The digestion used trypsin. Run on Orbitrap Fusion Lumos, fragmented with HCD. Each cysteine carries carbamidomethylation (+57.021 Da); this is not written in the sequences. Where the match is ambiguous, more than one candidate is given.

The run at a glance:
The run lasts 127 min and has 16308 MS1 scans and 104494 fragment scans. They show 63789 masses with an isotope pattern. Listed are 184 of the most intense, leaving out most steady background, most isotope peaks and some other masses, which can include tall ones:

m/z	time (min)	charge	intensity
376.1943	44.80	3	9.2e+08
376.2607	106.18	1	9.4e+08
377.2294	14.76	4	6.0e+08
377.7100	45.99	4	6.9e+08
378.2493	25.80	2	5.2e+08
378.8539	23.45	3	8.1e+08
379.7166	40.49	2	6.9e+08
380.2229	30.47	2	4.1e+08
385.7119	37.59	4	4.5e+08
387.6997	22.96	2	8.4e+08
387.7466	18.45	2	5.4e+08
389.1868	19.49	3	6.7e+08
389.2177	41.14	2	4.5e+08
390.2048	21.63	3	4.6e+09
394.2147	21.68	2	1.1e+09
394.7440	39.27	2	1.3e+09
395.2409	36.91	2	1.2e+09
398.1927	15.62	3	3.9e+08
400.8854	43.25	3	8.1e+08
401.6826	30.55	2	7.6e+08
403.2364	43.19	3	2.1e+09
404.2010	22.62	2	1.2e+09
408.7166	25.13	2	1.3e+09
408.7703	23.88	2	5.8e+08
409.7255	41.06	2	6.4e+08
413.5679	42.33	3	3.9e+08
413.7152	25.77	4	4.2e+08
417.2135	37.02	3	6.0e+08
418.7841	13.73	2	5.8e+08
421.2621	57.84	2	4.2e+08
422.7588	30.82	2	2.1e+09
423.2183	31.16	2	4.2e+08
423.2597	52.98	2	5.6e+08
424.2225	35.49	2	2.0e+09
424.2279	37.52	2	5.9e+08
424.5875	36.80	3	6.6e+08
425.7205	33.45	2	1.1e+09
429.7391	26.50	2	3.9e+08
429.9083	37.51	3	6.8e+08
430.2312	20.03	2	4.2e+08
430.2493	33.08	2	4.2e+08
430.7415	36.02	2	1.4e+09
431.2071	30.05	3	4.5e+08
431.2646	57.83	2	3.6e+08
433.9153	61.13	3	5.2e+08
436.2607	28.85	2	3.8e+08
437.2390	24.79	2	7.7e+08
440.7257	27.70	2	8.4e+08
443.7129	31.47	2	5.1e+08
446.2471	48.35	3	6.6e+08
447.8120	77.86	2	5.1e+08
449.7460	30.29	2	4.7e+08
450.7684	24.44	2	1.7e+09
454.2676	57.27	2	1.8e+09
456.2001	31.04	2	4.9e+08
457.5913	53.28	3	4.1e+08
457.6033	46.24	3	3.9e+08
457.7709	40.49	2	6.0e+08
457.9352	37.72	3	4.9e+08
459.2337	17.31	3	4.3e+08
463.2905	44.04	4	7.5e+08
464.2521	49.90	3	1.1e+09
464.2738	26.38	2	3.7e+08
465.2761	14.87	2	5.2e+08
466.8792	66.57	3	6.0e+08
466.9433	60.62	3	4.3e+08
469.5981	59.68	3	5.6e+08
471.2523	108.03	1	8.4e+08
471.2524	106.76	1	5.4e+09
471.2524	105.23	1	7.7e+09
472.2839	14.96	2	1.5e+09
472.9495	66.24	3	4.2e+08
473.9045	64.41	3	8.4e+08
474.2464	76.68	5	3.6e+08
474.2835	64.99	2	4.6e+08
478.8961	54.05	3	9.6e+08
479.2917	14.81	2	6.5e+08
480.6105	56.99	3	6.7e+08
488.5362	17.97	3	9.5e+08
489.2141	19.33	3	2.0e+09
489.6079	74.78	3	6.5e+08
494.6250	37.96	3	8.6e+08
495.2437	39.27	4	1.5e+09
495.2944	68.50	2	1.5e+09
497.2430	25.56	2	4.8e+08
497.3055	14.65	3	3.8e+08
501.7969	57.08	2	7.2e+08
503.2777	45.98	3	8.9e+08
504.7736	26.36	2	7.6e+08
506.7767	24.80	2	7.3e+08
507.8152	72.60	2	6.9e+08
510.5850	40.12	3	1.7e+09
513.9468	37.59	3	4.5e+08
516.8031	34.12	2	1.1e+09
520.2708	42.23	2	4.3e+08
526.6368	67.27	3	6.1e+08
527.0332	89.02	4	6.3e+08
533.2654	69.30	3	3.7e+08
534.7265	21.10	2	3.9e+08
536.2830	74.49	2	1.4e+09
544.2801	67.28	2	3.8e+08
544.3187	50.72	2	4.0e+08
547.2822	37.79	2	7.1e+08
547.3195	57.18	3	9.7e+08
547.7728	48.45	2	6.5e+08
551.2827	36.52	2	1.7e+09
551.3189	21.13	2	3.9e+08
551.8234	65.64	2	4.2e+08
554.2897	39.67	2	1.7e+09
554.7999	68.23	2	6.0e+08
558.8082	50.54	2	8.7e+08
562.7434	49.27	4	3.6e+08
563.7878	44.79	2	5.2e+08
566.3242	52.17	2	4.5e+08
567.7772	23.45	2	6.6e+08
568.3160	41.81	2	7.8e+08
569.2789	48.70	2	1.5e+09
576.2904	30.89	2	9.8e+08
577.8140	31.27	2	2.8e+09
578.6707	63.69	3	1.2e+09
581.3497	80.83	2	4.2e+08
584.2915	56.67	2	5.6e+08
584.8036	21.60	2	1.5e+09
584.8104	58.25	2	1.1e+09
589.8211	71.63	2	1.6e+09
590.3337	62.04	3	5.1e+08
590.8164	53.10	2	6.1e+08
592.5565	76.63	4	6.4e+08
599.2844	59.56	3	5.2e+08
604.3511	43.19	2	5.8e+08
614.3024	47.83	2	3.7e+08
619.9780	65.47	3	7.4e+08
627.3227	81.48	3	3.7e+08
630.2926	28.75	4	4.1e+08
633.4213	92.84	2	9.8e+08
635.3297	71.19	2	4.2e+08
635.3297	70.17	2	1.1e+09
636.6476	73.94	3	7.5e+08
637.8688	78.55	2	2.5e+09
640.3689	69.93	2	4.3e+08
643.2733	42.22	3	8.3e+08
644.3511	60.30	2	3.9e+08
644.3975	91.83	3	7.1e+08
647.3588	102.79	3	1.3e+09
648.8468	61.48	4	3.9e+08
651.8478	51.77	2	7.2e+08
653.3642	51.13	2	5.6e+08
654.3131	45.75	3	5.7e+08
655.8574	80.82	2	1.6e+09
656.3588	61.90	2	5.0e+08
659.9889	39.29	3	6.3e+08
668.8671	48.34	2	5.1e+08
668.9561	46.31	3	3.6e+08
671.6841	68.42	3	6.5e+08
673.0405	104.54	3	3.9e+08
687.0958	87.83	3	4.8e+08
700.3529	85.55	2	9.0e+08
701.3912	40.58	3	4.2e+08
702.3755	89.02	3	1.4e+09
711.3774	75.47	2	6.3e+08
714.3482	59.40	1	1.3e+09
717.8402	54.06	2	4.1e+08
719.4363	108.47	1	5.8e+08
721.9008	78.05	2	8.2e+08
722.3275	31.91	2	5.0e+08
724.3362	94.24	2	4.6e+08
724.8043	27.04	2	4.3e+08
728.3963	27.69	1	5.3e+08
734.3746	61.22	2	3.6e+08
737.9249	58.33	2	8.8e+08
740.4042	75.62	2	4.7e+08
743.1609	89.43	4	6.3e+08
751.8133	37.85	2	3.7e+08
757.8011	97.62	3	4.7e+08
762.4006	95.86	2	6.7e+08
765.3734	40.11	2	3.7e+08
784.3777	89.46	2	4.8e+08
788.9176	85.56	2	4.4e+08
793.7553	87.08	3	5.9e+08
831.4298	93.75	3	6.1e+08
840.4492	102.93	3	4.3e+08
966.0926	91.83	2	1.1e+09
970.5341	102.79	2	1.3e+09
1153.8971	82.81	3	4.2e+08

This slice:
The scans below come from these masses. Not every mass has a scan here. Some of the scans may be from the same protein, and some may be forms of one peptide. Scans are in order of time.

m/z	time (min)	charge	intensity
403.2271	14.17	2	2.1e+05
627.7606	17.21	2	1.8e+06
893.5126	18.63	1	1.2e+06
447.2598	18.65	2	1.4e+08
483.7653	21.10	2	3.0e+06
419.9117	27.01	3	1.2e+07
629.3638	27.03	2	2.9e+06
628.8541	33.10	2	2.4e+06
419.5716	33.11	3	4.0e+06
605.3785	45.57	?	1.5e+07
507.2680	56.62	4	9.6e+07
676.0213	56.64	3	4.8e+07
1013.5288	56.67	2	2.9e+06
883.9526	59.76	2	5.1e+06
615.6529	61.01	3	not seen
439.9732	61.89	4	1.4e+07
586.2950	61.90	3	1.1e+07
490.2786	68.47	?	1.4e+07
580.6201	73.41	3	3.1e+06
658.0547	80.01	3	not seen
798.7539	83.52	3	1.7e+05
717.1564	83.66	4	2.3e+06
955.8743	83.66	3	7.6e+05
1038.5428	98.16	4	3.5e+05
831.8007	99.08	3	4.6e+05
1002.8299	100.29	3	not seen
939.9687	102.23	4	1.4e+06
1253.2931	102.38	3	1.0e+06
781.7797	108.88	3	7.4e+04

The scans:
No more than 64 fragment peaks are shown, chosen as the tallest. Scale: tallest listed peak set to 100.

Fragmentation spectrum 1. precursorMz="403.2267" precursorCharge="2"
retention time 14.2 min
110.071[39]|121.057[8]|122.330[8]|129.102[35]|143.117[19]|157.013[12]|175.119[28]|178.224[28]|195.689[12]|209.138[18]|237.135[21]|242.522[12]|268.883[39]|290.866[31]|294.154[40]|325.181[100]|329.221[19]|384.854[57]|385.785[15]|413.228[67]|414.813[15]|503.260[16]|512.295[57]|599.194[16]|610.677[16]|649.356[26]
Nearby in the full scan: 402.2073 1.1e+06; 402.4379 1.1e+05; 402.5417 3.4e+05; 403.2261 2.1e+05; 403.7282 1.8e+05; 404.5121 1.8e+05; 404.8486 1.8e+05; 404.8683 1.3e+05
Suggested sequence: GVHVHTR
Estimated confidence: 0.95
Fragment annotation: 110.071 = immonium H | 129.102 = a2 | 175.119 = y1 | 209.138 = internal VH-28 | 237.135 = internal VH | 294.154 = b3 | 325.181 = y5^2 | 413.228 = y3 | 512.295 = y4 | 649.356 = y5

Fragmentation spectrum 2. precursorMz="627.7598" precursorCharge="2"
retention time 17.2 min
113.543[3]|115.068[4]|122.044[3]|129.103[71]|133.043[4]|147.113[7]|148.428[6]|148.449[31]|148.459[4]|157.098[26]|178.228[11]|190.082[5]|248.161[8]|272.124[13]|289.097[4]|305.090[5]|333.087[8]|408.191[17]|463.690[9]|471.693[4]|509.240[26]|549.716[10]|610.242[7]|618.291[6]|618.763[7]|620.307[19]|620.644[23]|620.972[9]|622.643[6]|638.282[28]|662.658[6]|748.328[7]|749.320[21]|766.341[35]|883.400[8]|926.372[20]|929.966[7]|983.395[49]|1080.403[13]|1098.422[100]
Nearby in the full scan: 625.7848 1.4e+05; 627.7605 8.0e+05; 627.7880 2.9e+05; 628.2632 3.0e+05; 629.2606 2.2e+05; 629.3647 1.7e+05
Suggested sequence: GVDGCQETCTK
Estimated confidence: 0.99
Fragment annotation: 129.103 = a2 | 133.043 = immonium C(cam) | 147.113 = y1 | 157.098 = b2 | 248.161 = y2 | 272.124 = b3 | 289.097 = internal CQ | 333.087 = internal DGC | 408.191 = y3 | 463.690 = y7^2 | 509.240 = y4 | 549.716 = y9^2 | 638.282 = y5 | 748.328 = y6-18 | 749.320 = y6-17 | 766.341 = y6 | 926.372 = y7 | 983.395 = y8 | 1080.403 = y9-18 | 1098.422 = y9

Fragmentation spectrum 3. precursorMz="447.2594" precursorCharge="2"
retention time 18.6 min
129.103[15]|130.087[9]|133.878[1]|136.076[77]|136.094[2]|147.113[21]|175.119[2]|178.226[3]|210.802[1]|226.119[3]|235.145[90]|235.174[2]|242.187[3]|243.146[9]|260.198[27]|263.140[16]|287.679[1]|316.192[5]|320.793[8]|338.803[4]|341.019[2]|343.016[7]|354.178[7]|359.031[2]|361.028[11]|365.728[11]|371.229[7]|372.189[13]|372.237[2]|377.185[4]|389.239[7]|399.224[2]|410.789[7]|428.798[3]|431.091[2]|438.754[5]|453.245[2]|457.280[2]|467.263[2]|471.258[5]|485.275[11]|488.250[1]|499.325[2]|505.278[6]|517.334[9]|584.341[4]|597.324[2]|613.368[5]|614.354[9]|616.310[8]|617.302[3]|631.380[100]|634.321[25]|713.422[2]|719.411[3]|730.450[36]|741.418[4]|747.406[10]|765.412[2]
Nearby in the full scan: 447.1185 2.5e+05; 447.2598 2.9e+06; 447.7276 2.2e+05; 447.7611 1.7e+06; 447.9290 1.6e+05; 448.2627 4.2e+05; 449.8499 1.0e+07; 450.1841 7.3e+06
Suggested sequence: YVNKEIK
Estimated confidence: 0.99
Fragment annotation: 129.103 = y1-18 | 130.087 = y1-17 | 136.076 = immonium Y | 147.113 = y1 | 235.145 = a2 | 242.187 = y2-18 | 243.146 = internal NK | 260.198 = y2 | 263.140 = b2 | 316.192 = y5^2 | 354.178 = internal NKE-18 | 365.728 = y6^2 | 371.229 = y3-18 | 372.189 = internal NKE | 377.185 = b3 | 389.239 = y3 | 471.258 = internal VNKE | 485.275 = internal NKEI | 488.250 = b4-17 | 499.325 = y4-18 | 505.278 = b4 | 517.334 = y4 | 613.368 = y5-18 | 614.354 = y5-17 | 616.310 = b5-18 | 617.302 = b5-17 | 631.380 = y5 | 634.321 = b5 | 713.422 = y6-17 | 719.411 = a6 | 730.450 = y6 | 747.406 = b6

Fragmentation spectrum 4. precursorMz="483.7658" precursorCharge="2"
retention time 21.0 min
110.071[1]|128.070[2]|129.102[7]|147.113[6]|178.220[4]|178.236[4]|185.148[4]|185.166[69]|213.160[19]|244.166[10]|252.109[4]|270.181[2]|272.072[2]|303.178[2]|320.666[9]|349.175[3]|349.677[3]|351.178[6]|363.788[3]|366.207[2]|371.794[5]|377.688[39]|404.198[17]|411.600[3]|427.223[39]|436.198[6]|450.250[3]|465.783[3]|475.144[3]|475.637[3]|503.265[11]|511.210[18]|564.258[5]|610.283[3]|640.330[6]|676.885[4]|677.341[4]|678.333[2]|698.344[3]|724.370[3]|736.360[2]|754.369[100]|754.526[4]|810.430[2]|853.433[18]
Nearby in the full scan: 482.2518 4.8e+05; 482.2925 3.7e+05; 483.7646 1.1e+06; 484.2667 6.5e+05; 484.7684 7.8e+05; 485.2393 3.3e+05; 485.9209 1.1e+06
Suggested sequence: IVGGHVCPK
Estimated confidence: 0.99
Fragment annotation: 110.071 = immonium H | 129.102 = y1-18 | 147.113 = y1 | 185.166 = a2 | 213.160 = b2 | 244.166 = y2 | 252.109 = internal GGH | 270.181 = b3 | 320.666 = y5^2 | 349.175 = y6^2 | 351.178 = internal VGGH | 377.688 = y7^2 | 404.198 = y3 | 427.223 = y8^2 | 503.265 = y4 | 640.330 = y5 | 754.369 = y7 | 853.433 = y8

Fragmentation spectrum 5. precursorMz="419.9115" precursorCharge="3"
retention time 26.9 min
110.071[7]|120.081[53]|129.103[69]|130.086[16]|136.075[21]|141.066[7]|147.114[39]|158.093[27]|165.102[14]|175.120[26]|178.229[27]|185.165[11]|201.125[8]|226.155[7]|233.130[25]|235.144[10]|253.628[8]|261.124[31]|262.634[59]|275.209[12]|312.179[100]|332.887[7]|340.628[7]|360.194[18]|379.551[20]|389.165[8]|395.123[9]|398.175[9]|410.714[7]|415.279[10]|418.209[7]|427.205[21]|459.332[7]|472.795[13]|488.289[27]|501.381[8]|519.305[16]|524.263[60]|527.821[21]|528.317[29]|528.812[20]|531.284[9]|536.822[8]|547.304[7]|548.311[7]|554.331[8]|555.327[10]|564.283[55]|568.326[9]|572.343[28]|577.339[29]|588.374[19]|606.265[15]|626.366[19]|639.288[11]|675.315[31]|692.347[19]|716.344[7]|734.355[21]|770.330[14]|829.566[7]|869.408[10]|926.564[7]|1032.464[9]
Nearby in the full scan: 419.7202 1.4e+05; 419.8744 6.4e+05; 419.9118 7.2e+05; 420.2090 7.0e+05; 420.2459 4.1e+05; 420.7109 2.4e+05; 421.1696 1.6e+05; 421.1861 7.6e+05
Suggested sequence: NAQDLKEAIKK
Estimated confidence: 0.99
Fragment annotation: 129.103 = y1-18 | 130.086 = y1-17 | 147.114 = y1 | 158.093 = a2 | 275.209 = y2 | 415.279 = y7^2 | 427.205 = b8-17^2 | 459.332 = y4 | 472.795 = y8^2 | 527.821 = y9-18^2 | 536.822 = y9^2 | 547.304 = b10-18^2 | 572.343 = y10^2 | 588.374 = y5 | 926.564 = y8-18
Likely also present: KPYVMDPDHR, 3+, precursor 419.87. Ions: 175.120 = y1 | 226.155 = b2 | 312.179 = y2 | 488.289 = b4 | 524.263 = y4 | 639.288 = y5 | 734.355 = b6 | 770.330 = y6 | 1032.464 = y8

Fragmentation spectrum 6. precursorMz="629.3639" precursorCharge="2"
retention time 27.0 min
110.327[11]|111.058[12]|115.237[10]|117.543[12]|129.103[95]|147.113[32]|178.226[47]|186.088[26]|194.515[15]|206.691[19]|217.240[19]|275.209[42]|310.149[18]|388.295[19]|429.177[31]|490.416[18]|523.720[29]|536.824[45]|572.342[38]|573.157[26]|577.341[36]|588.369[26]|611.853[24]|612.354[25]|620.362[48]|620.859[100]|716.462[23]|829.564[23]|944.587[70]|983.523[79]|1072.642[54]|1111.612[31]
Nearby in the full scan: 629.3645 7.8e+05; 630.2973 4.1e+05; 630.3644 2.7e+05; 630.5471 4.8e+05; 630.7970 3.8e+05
Same neutral mass as scan 5, at another charge and at about the same time. Shared peaks include scan 5's y1, y2, y5, y9^2 and y10^2.
Suggested sequence: NAQDLKEAIKK
Estimated confidence: 0.99
Fragment annotation: 129.103 = y1-18 | 147.113 = y1 | 186.088 = b2 | 275.209 = y2 | 388.295 = y3 | 429.177 = b4 | 536.824 = y9^2 | 572.342 = y10^2 | 588.369 = y5 | 620.362 = prec-18^2 | 620.859 = prec-17^2 | 716.462 = y6 | 829.564 = y7 | 944.587 = y8 | 983.523 = b9 | 1072.642 = y9 | 1111.612 = b10

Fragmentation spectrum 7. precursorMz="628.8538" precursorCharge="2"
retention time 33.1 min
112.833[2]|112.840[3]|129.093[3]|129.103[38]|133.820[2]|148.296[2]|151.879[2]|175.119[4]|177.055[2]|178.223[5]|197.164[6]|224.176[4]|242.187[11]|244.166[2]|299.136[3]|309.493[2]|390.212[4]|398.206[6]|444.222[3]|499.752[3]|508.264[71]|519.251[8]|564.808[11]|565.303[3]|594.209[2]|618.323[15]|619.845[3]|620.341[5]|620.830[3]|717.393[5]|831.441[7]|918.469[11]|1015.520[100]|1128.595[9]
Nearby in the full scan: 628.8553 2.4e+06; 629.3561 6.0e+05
Suggested sequence: KLPSNVVEGSAR
Estimated confidence: 0.99
Fragment annotation: 175.119 = y1 | 224.176 = b2-18 | 242.187 = b2 | 299.136 = internal PSN | 390.212 = y4 | 398.206 = internal PSNV | 499.752 = y10-17^2 | 508.264 = y10^2 | 519.251 = y5 | 564.808 = y11^2 | 618.323 = y6 | 619.845 = prec-18^2 | 620.341 = prec-17^2 | 717.393 = y7 | 831.441 = y8 | 918.469 = y9 | 1015.520 = y10 | 1128.595 = y11

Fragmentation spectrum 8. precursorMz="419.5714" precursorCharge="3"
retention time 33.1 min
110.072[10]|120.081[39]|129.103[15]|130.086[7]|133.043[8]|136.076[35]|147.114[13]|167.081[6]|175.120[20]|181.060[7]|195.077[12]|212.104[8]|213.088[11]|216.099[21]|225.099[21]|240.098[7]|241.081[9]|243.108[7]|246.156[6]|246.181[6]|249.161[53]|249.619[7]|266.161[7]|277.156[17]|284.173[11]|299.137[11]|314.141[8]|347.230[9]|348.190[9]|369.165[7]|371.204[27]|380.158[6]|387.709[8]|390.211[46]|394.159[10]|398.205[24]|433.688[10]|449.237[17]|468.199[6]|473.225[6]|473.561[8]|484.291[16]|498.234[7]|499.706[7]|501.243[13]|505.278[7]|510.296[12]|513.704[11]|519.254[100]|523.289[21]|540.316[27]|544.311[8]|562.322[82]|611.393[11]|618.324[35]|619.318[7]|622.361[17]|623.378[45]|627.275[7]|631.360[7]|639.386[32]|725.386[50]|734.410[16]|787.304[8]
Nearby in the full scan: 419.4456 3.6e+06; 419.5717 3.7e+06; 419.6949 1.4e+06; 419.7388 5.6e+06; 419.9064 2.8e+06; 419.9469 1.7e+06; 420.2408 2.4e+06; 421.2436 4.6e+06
Same neutral mass as scan 7, in a different charge state and at about the same time. The peaks in common include scan 7's y1, y4, y5 and y6.
Suggested sequence: KLPSNVVEGSAR
Estimated confidence: 0.99
Fragment annotation: 175.120 = y1 | 216.099 = internal GSA | 246.156 = y2 | 299.137 = internal PSN | 390.211 = y4 | 398.205 = internal PSNV | 501.243 = y5-18 | 519.254 = y5 | 523.289 = b5-17 | 540.316 = b5 | 611.393 = a6 | 618.324 = y6 | 622.361 = b6-17 | 639.386 = b6

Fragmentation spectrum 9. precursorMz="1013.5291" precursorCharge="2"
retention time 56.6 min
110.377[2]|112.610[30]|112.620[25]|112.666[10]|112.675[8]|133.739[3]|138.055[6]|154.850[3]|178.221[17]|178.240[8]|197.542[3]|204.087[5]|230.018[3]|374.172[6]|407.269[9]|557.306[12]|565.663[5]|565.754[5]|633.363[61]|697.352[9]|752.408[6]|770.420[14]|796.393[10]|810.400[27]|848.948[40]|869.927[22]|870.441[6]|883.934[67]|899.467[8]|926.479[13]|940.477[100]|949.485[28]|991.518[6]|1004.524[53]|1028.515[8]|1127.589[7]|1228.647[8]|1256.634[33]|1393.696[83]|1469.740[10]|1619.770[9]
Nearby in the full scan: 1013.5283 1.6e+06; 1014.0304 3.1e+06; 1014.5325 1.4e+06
Suggested sequence: VTEARPGSMVVEHPEFLK
Estimated confidence: 0.99
Fragment annotation: 374.172 = internal PEF | 407.269 = y3 | 557.306 = b5 | 633.363 = y5 | 697.352 = b13^2 | 752.408 = y6-18 | 770.420 = y6 | 810.400 = b15^2 | 848.948 = y15^2 | 883.934 = b16^2 | 899.467 = y7 | 940.477 = b17^2 | 1004.524 = prec-18^2 | 1028.515 = b10 | 1127.589 = b11 | 1228.647 = y10 | 1256.634 = b12 | 1393.696 = b13 | 1469.740 = y13

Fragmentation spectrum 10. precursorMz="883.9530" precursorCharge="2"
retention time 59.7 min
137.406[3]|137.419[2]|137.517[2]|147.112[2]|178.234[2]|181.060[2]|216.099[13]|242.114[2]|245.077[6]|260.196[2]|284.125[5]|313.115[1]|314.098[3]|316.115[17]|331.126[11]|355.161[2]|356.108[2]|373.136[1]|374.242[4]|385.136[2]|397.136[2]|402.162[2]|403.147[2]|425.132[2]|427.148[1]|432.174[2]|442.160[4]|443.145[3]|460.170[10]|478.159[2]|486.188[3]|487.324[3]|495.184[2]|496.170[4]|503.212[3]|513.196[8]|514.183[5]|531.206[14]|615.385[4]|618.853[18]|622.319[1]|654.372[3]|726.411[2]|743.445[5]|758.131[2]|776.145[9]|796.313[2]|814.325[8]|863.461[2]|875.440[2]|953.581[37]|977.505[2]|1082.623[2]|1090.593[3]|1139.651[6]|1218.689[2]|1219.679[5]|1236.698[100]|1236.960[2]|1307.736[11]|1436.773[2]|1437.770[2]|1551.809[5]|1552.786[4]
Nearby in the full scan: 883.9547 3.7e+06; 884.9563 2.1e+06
Suggested sequence: SQDEAPGEPIQQLNLK
Estimated confidence: 0.99
Fragment annotation: 147.112 = y1 | 216.099 = b2 | 245.077 = internal DE | 260.196 = y2 | 284.125 = internal PGE | 313.115 = b3-18 | 314.098 = b3-17 | 316.115 = internal DEA | 331.126 = b3 | 355.161 = internal EAPG | 373.136 = internal QDE | 374.242 = y3 | 432.174 = a4 | 442.160 = b4-18 | 443.145 = b4-17 | 460.170 = b4 | 487.324 = y4 | 503.212 = a5 | 513.196 = b5-18 | 514.183 = b5-17 | 531.206 = b5 | 615.385 = y5 | 618.853 = y11^2 | 622.319 = internal PGEPIQ | 654.372 = y12^2 | 726.411 = y6-17 | 743.445 = y6 | 796.313 = b8-18 | 814.325 = b8 | 875.440 = prec-17^2 | 953.581 = y8 | 1082.623 = y9 | 1139.651 = y10 | 1218.689 = y11-18 | 1219.679 = y11-17 | 1236.698 = y11 | 1307.736 = y12 | 1436.773 = y13 | 1437.770 = y13+i | 1551.809 = y14

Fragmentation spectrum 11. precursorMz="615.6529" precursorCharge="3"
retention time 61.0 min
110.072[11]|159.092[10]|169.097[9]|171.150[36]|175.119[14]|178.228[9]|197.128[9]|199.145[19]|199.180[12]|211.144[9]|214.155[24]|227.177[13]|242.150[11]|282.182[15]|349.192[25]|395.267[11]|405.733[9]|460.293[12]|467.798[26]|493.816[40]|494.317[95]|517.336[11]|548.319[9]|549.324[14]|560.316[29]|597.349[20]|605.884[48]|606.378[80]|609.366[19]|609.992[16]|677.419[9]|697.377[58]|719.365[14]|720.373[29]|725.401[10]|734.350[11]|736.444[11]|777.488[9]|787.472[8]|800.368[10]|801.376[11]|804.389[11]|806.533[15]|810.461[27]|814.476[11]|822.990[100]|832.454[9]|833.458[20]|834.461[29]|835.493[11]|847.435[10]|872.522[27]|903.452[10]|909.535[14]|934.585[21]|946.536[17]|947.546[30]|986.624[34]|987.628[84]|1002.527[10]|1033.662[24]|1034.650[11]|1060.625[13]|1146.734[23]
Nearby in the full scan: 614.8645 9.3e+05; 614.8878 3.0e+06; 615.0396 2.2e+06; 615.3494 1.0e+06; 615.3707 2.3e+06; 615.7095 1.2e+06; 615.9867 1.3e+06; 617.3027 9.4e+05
Suggested sequence: ARVDEYLSWQHTALR
Estimated confidence: 0.90
Fragment annotation: 110.072 = immonium H | 159.092 = immonium W | 175.119 = y1 | 460.293 = y4 | 597.349 = y5 | 734.350 = b6 | 847.435 = b7
Likely also present: VVAVRPAIQVLHNTGLR, 3+, precursor 615.04. Ions: 199.145 = b2 | 560.316 = y5 | 697.377 = y6 | 806.533 = b8 | 810.461 = y7 | 909.535 = y8 | 934.585 = b9 | 1033.662 = b10 | 1146.734 = b11

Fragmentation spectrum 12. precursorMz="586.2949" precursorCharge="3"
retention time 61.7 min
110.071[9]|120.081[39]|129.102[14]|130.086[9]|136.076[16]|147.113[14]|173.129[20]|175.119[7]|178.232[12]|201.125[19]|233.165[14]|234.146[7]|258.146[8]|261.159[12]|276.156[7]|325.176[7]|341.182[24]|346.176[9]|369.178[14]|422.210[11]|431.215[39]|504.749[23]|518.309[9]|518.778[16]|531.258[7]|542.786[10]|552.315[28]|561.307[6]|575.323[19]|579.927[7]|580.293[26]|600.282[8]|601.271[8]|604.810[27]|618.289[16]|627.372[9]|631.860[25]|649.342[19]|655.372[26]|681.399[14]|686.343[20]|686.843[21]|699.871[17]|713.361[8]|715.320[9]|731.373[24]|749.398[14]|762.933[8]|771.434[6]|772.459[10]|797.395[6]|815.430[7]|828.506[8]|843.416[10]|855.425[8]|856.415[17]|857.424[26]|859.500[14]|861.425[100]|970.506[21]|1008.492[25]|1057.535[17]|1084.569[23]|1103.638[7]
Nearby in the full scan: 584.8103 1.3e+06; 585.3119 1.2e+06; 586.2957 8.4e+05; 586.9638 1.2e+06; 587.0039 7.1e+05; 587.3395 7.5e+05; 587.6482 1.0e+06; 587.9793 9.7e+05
Suggested sequence: QGSLYSLFPDHHVEK
Estimated confidence: 0.99
Fragment annotation: 110.071 = immonium H | 120.081 = immonium F | 129.102 = y1-18 | 130.086 = y1-17 | 136.076 = immonium Y | 147.113 = y1 | 173.129 = internal SL-28 | 201.125 = internal SL | 233.165 = internal LF-28 | 258.146 = y2-18 | 261.159 = internal LF | 276.156 = y2 | 325.176 = y5^2 | 369.178 = b4-17 | 422.210 = y7-18^2 | 431.215 = y7^2 | 504.749 = y8^2 | 531.258 = b5-18 | 580.293 = prec-18^3 | 604.810 = y10^2 | 618.289 = b6-18 | 649.342 = y5 | 686.343 = y11^2 | 686.843 = y11^2+i | 715.320 = internal PDHHVE | 731.373 = b7-18 | 843.416 = y7-18 | 861.425 = y7 | 1008.492 = y8

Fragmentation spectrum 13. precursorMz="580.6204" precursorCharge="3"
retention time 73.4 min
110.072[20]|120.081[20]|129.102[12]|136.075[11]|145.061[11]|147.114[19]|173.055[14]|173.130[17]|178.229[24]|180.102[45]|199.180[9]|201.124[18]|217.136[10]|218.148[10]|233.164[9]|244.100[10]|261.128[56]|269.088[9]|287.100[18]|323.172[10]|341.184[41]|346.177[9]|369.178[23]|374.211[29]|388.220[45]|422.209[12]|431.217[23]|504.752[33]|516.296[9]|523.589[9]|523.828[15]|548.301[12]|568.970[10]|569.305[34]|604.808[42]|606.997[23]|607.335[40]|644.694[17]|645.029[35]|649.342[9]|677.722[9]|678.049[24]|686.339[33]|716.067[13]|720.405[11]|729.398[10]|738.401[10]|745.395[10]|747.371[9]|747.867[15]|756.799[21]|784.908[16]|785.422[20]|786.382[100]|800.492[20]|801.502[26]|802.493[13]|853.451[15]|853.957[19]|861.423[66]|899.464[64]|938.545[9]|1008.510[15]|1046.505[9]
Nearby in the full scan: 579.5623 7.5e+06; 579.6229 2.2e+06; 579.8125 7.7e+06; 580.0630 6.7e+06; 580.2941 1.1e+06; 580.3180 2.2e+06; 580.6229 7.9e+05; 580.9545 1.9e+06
Relative to scan 12, the neutral mass is about 17.02 Da lighter. Shared peaks include scan 12's y1, y5, y7, y7^2, y8^2, y10^2 and y11^2.
Suggested sequence: [Gln->pyro-Glu]-QGSLYSLFPDHHVEK
Estimated confidence: 0.99
Fragment annotation: 110.072 = immonium H | 120.081 = immonium F | 129.102 = y1-18 | 136.075 = immonium Y | 147.114 = y1 | 341.184 = a4 | 369.178 = b4 | 422.209 = y7-18^2 | 431.217 = y7^2 | 504.752 = y8^2 | 604.808 = y10^2 | 649.342 = y5 | 686.339 = y11^2 | 861.423 = y7
Likely also present: IM[Oxidation]LPWDPSGK, 2+, precursor 580.30. Ions: 261.128 = b2 | 374.211 = b3 | 388.220 = y4 | 786.382 = y7 | 899.464 = y8 | 1046.505 = y9

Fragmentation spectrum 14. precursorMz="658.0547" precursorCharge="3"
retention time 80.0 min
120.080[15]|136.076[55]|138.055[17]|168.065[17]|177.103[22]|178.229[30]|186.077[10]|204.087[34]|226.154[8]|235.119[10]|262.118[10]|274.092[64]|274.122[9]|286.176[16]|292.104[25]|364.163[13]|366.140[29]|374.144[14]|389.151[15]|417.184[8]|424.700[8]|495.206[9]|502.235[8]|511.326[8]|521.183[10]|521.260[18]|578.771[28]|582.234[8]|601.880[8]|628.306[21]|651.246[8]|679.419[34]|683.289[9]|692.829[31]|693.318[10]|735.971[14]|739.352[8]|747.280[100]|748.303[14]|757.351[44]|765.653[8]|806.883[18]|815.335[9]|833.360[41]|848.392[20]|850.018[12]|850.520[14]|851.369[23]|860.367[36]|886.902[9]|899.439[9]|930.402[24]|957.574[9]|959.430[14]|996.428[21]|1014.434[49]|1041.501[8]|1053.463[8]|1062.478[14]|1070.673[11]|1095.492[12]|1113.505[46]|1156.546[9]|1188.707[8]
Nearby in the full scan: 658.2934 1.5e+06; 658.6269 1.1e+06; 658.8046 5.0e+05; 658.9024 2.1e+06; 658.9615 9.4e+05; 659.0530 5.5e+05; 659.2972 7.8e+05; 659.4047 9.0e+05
Suggested sequence: LCDLLGVPRPQLVPKPAV
Estimated confidence: 0.80
Fragment annotation: 274.122 = b2 | 286.176 = y3 | 389.151 = b3 | 502.235 = b4 | 511.326 = y5 | 679.419 = y13^2 | 735.971 = y14^2 | 850.018 = y16^2 | 850.520 = y16^2+i

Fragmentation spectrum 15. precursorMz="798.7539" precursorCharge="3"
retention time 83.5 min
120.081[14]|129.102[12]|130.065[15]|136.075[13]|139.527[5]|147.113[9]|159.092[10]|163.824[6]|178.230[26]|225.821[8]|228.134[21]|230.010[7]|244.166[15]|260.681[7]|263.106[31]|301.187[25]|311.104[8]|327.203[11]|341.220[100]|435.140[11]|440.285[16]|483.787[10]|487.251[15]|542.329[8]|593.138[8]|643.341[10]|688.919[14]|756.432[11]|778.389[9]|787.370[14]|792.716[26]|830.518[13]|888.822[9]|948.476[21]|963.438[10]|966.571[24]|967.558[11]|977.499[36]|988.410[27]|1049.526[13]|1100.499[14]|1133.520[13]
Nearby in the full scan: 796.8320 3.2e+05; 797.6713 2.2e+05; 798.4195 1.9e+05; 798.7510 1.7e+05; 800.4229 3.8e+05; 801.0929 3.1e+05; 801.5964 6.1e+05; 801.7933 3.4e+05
Suggested sequence: LNLVPGESITCQDPILGVGEPGK via the M+1 peak
Estimated confidence: 0.90
Fragment annotation: 129.102 = y1-18 | 147.113 = y1 | 228.134 = b2 | 301.187 = y3 | 327.203 = internal NLV | 341.220 = b3 | 440.285 = b4 | 483.787 = y10^2 | 487.251 = y5 | 643.341 = y7 | 756.432 = y8 | 966.571 = y10 | 977.499 = y19^2

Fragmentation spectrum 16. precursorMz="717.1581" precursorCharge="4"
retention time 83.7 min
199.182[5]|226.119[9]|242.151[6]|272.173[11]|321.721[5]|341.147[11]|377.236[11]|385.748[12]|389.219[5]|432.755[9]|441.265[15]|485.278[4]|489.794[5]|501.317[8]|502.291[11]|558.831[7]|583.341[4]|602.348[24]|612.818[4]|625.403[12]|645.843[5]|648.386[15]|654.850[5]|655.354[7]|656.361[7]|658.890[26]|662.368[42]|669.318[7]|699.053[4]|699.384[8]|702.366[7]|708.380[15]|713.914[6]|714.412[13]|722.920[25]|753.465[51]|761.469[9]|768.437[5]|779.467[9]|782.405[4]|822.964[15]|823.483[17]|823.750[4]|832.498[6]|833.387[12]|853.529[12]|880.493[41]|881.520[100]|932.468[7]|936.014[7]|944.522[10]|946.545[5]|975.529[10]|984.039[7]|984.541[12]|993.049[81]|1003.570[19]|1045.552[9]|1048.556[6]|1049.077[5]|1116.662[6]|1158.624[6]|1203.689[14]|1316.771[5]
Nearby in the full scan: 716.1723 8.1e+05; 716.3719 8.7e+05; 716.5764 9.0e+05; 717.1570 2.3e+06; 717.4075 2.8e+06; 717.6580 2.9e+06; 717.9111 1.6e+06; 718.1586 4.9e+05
Suggested sequence: LLRELQQPQDSLQLSLGNALFTKPR
Estimated confidence: 0.99
Fragment annotation: 199.182 = a2 | 226.119 = internal QP | 242.151 = internal LQ | 272.173 = y2 | 341.147 = internal PQD | 377.236 = b6^2 | 432.755 = b7-17^2 | 441.265 = b7^2 | 489.794 = b8^2 | 501.317 = y4 | 502.291 = y9^2 | 558.831 = y10^2 | 602.348 = y11^2 | 625.403 = b5 | 645.843 = b11-18^2 | 648.386 = y5 | 654.850 = b11^2 | 655.354 = b11^2+i | 658.890 = y12^2 | 662.368 = y18^3 | 669.318 = internal PQDSLQ | 713.914 = y13-18^2 | 714.412 = y13-17^2 | 722.920 = y13^2 | 753.465 = b6 | 761.469 = y6 | 779.467 = y14^2 | 832.498 = y7 | 853.529 = a7 | 880.493 = y16^2 | 881.520 = b7 | 936.014 = y17-17^2 | 944.522 = y17^2 | 946.545 = y8 | 984.039 = y18-18^2 | 984.541 = y18-17^2 | 993.049 = y18^2 | 1003.570 = y9 | 1048.556 = y19-17^2 | 1116.662 = y10 | 1203.689 = y11 | 1316.771 = y12

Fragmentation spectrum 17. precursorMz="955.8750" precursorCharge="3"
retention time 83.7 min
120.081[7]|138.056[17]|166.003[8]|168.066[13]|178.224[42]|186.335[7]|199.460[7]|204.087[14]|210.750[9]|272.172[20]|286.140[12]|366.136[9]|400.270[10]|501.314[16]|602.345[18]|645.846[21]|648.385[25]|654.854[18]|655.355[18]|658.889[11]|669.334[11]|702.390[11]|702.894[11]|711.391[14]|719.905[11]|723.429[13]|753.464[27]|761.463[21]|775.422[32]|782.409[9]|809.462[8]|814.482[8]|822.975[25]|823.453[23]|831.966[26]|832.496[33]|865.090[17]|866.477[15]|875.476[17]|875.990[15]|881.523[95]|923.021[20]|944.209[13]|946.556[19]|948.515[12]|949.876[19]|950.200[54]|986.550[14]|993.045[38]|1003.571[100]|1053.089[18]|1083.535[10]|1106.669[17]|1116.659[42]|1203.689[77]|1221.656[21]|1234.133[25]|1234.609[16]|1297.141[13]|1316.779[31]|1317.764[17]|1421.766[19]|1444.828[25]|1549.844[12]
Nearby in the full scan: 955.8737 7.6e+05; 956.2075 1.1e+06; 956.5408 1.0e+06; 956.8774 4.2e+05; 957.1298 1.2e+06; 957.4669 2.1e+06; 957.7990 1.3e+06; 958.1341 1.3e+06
The same neutral mass as scan 16, at another charge and at about the same time. Shared peaks include that scan's y8, y9, y10, y11, y11^2, y12, y12^2 and y18^2.
Suggested sequence: LLRELQQPQDSLQLSLGNALFTKPR
Estimated confidence: 0.99
Fragment annotation: 120.081 = immonium F | 272.172 = y2 | 400.270 = y3 | 501.314 = y4 | 602.345 = y11^2 | 645.846 = b11-18^2 | 648.385 = y5 | 654.854 = b11^2 | 655.355 = b11^2+i | 658.889 = y12^2 | 702.390 = b12-18^2 | 702.894 = b12-18^2+i | 711.391 = b12^2 | 753.464 = b6 | 761.463 = y6 | 775.422 = b13^2 | 814.482 = y7-18 | 822.975 = y15^2 | 823.453 = b14-17^2 | 831.966 = b14^2 | 832.496 = y7 | 866.477 = b15-18^2 | 875.476 = b15^2 | 881.523 = b7 | 923.021 = b16-18^2 | 946.556 = y8 | 949.876 = prec-18^3 | 950.200 = prec-17^3 | 986.550 = y9-17 | 993.045 = y18^2 | 1003.571 = y9 | 1053.089 = b19^2 | 1116.659 = y10 | 1203.689 = y11 | 1221.656 = b10 | 1316.779 = y12 | 1421.766 = b12 | 1444.828 = y13 | 1549.844 = b13

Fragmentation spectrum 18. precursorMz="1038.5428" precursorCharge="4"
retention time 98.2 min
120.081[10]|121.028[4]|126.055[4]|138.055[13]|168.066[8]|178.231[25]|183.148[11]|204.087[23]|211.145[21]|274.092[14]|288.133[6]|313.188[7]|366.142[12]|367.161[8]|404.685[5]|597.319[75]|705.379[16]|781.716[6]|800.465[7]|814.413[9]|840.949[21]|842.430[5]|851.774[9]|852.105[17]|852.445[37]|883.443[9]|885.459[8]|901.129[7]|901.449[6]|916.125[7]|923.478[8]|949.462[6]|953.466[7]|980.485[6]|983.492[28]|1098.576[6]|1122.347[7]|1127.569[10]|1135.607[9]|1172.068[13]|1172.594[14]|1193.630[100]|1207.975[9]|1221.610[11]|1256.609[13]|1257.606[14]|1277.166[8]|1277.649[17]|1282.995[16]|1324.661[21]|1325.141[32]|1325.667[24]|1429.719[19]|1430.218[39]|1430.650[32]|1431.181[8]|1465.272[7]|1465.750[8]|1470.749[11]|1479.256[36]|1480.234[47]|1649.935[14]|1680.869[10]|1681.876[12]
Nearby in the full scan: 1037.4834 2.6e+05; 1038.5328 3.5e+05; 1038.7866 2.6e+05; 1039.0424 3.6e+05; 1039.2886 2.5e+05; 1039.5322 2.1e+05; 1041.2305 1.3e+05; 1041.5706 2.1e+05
Suggested sequence: ASFPQGPIGGVNRDISILQCHGDLDPLVPLMFGSLTAEK via the M+1 peak
Estimated confidence: 0.60
Fragment annotation: 120.081 = immonium F | 183.148 = internal PI-28 | 211.145 = internal PI | 288.133 = b3-18 | 597.319 = y11^2 | 705.379 = y7 | 814.413 = y22^3 | 852.105 = y23^3 | 852.445 = y8 | 883.443 = b25^3 | 923.478 = y17^2 | 953.466 = b27^3 | 983.492 = y9 | 1193.630 = y11 | 1277.649 = y23^2 | 1324.661 = b25^2 | 1429.719 = b27^2 | 1430.218 = b27^2+i | 1470.749 = b28-17^2 | 1479.256 = b28^2

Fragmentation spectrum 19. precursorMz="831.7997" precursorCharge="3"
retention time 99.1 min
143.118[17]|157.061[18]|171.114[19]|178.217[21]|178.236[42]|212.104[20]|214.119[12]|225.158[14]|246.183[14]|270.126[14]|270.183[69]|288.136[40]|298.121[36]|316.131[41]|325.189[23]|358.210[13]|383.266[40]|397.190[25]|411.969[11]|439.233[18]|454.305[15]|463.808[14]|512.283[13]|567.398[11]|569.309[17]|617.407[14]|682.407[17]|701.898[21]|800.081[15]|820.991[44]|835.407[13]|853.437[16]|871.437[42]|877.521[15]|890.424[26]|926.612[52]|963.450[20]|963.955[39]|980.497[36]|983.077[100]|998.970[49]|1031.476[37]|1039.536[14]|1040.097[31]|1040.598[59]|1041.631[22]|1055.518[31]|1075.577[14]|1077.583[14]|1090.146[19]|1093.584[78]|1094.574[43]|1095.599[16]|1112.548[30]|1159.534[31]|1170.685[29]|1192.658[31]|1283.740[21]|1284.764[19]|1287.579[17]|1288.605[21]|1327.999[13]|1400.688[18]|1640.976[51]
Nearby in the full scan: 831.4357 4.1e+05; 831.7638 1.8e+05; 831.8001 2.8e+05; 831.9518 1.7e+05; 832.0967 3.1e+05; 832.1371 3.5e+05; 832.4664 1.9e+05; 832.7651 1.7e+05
Suggested sequence: EWVNPNLPFLLEDPVLSAIAKK
Estimated confidence: 0.90
Fragment annotation: 288.136 = a2 | 298.121 = b2-18 | 316.131 = b2 | 325.189 = internal PNL | 397.190 = b3-18 | 439.233 = internal NPNL | 463.808 = y9^2 | 569.309 = internal PNLPF | 617.407 = y6 | 820.991 = y15^2 | 835.407 = b7-18 | 853.437 = b7 | 877.521 = y16^2 | 926.612 = y9 | 983.077 = y18^2 | 1040.097 = y19^2 | 1040.598 = y19^2+i | 1041.631 = y10 | 1170.685 = y11 | 1283.740 = y12 | 1640.976 = y15
Likely also present: GLVLIAFSQYLQQCPFDEHVK, 3+, precursor 831.43. Ions: 171.114 = b2 | 246.183 = y2 | 270.183 = b3 | 383.266 = b4 | 512.283 = y4 | 871.437 = y7 | 1159.534 = y9 | 1287.579 = y10

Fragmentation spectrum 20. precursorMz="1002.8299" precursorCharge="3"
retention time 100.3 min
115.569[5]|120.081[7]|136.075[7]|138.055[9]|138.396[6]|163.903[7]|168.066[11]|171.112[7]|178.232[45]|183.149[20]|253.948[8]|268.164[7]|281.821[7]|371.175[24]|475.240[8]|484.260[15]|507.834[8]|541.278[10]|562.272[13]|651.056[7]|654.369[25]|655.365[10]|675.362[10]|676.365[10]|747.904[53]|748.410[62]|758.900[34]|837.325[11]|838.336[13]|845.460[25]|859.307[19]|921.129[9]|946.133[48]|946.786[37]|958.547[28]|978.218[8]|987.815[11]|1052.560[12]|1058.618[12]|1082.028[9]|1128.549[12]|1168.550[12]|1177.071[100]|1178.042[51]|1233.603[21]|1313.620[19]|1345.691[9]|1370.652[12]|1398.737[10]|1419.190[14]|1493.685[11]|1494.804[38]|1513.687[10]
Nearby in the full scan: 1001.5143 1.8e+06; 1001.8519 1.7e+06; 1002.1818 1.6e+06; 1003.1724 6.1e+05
Suggested sequence: VAPICLPGTSSEYDPPENVLGLISGWGR + a sodium ion in place of a proton (+21.982 Da) (site open)
Estimated confidence: 0.40
Fragment annotation: 136.075 = immonium Y | 171.112 = b2 | 268.164 = b3 | 371.175 = internal PIC | 475.240 = y4 | 484.260 = internal PICL | 541.278 = b5 | 562.272 = y5 | 654.369 = b6 | 675.362 = y6 | 747.904 = y14^2 | 748.410 = y14^2+i | 845.460 = y8 | 958.547 = y9 | 1168.550 = y22-17^2 | 1177.071 = y22^2 | 1233.603 = y23^2 | 1313.620 = y24^2 | 1494.804 = y14

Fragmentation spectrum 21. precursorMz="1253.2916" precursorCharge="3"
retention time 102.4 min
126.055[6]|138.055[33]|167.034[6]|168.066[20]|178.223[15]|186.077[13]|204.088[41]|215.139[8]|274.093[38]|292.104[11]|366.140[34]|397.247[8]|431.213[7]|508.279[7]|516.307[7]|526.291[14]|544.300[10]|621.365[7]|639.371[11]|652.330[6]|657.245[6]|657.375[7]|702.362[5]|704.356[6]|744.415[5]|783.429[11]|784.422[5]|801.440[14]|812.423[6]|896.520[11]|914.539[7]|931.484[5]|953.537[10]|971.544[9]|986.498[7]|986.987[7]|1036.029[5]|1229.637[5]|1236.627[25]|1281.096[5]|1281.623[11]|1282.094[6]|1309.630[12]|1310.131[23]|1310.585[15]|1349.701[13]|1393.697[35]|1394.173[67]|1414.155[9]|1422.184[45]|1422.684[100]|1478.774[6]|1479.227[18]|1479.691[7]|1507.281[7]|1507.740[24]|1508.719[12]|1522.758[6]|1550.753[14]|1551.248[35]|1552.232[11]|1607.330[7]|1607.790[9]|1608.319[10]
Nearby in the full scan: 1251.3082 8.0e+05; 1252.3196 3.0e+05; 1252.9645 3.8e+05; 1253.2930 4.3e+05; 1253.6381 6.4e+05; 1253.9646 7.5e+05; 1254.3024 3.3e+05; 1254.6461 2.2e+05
Suggested sequence: TLESLLSGLGPAGPFDMVYWTGDIPAHNIWQQSR via the M+1 peak
Estimated confidence: 0.90
Fragment annotation: 215.139 = b2 | 431.213 = b4 | 516.307 = a5 | 526.291 = b5-18 | 544.300 = b5 | 639.371 = b6-18 | 657.375 = b6 | 704.356 = y5 | 744.415 = b7 | 783.429 = b8-18 | 801.440 = b8 | 896.520 = b9-18 | 931.484 = y7 | 953.537 = b10-18 | 971.544 = b10 | 1036.029 = y17^2 | 1236.627 = y10 | 1281.096 = y21^2 | 1309.630 = y22^2 | 1310.131 = y22^2+i | 1349.701 = y11 | 1422.184 = y25^2 | 1422.684 = y25^2+i | 1550.753 = y28^2 | 1551.248 = y28^2+i

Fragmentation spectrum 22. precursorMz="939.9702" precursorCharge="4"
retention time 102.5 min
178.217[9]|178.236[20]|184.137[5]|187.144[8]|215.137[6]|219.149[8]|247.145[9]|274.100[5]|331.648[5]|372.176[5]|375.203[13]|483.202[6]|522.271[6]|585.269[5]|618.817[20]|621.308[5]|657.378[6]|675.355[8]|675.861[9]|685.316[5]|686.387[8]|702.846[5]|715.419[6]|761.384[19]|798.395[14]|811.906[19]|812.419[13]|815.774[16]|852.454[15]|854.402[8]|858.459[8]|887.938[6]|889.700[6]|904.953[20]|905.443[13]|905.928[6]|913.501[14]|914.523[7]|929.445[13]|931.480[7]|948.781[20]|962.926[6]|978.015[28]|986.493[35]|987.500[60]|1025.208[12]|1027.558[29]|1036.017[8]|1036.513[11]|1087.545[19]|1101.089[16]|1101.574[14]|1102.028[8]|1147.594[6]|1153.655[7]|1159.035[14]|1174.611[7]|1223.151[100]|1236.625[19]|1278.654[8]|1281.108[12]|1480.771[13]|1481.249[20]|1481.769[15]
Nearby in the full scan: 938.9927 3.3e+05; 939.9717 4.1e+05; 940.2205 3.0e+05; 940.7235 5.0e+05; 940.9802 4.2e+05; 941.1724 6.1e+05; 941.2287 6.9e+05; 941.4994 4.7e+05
Suggested sequence: TLESLLSGLGPAGPFDMVYWTGDIPAHNIWQQSR
Estimated confidence: 0.90
Fragment annotation: 187.144 = a2 | 215.137 = b2 | 585.269 = internal PAGPFD | 618.817 = y10^2 | 657.378 = b6 | 675.355 = y11^2 | 675.861 = y11^2+i | 761.384 = y13^2 | 811.906 = y14^2 | 854.402 = y21^3 | 904.953 = y15^2 | 914.523 = b9 | 929.445 = y24^3 | 931.480 = y7 | 986.493 = y16^2 | 1036.017 = y17^2 | 1036.513 = y17^2+i | 1159.035 = y19^2 | 1236.625 = y10 | 1281.108 = y21^2

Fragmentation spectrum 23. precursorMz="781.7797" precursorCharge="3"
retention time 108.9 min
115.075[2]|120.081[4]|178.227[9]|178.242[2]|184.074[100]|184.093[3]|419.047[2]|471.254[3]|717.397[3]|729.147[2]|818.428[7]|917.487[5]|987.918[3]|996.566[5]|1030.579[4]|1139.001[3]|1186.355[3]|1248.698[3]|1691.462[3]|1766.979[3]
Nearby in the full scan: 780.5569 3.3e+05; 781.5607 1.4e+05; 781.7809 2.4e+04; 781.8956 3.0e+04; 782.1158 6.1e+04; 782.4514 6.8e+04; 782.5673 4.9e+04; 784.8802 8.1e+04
Suggested sequence: LAVAEALTNLVFALVTDLQDVK
Estimated confidence: 0.60
Fragment annotation: 120.081 = immonium F | 471.254 = y4-18 | 818.428 = y7 | 917.487 = y8 | 996.566 = b10 | 1030.579 = y9 | 1248.698 = y11

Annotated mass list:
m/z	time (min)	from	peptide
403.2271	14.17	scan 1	GVHVHTR
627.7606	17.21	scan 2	GVDGCQETCTK
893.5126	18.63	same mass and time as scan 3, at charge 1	YVNKEIK
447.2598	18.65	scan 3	YVNKEIK
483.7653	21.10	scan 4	IVGGHVCPK
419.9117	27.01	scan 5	NAQDLKEAIKK
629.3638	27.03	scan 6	NAQDLKEAIKK
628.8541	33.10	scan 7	KLPSNVVEGSAR
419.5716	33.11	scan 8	KLPSNVVEGSAR
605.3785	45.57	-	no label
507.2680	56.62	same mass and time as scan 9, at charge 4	VTEARPGSMVVEHPEFLK
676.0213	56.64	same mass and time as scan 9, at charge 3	VTEARPGSMVVEHPEFLK
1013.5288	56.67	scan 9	VTEARPGSMVVEHPEFLK
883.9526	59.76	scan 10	SQDEAPGEPIQQLNLK
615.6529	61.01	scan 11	ARVDEYLSWQHTALR
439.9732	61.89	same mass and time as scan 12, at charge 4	QGSLYSLFPDHHVEK
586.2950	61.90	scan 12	QGSLYSLFPDHHVEK
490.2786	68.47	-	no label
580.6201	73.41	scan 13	[Gln->pyro-Glu]-QGSLYSLFPDHHVEK
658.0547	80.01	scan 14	LCDLLGVPRPQLVPKPAV (uncertain)
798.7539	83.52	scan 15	LNLVPGESITCQDPILGVGEPGK via the M+1 peak
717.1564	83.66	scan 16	LLRELQQPQDSLQLSLGNALFTKPR
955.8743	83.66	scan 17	LLRELQQPQDSLQLSLGNALFTKPR
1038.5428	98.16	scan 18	ASFPQGPIGGVNRDISILQCHGDLDPLVPLMFGSLTAEK via the M+1 peak (uncertain)
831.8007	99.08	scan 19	EWVNPNLPFLLEDPVLSAIAKK
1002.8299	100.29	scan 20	VAPICLPGTSSEYDPPENVLGLISGWGR with a sodium ion in place of a proton (+21.982 Da) (unlocalised) (only a guess)
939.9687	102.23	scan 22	TLESLLSGLGPAGPFDMVYWTGDIPAHNIWQQSR
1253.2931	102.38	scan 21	TLESLLSGLGPAGPFDMVYWTGDIPAHNIWQQSR via the M+1 peak
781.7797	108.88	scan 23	LAVAEALTNLVFALVTDLQDVK (uncertain)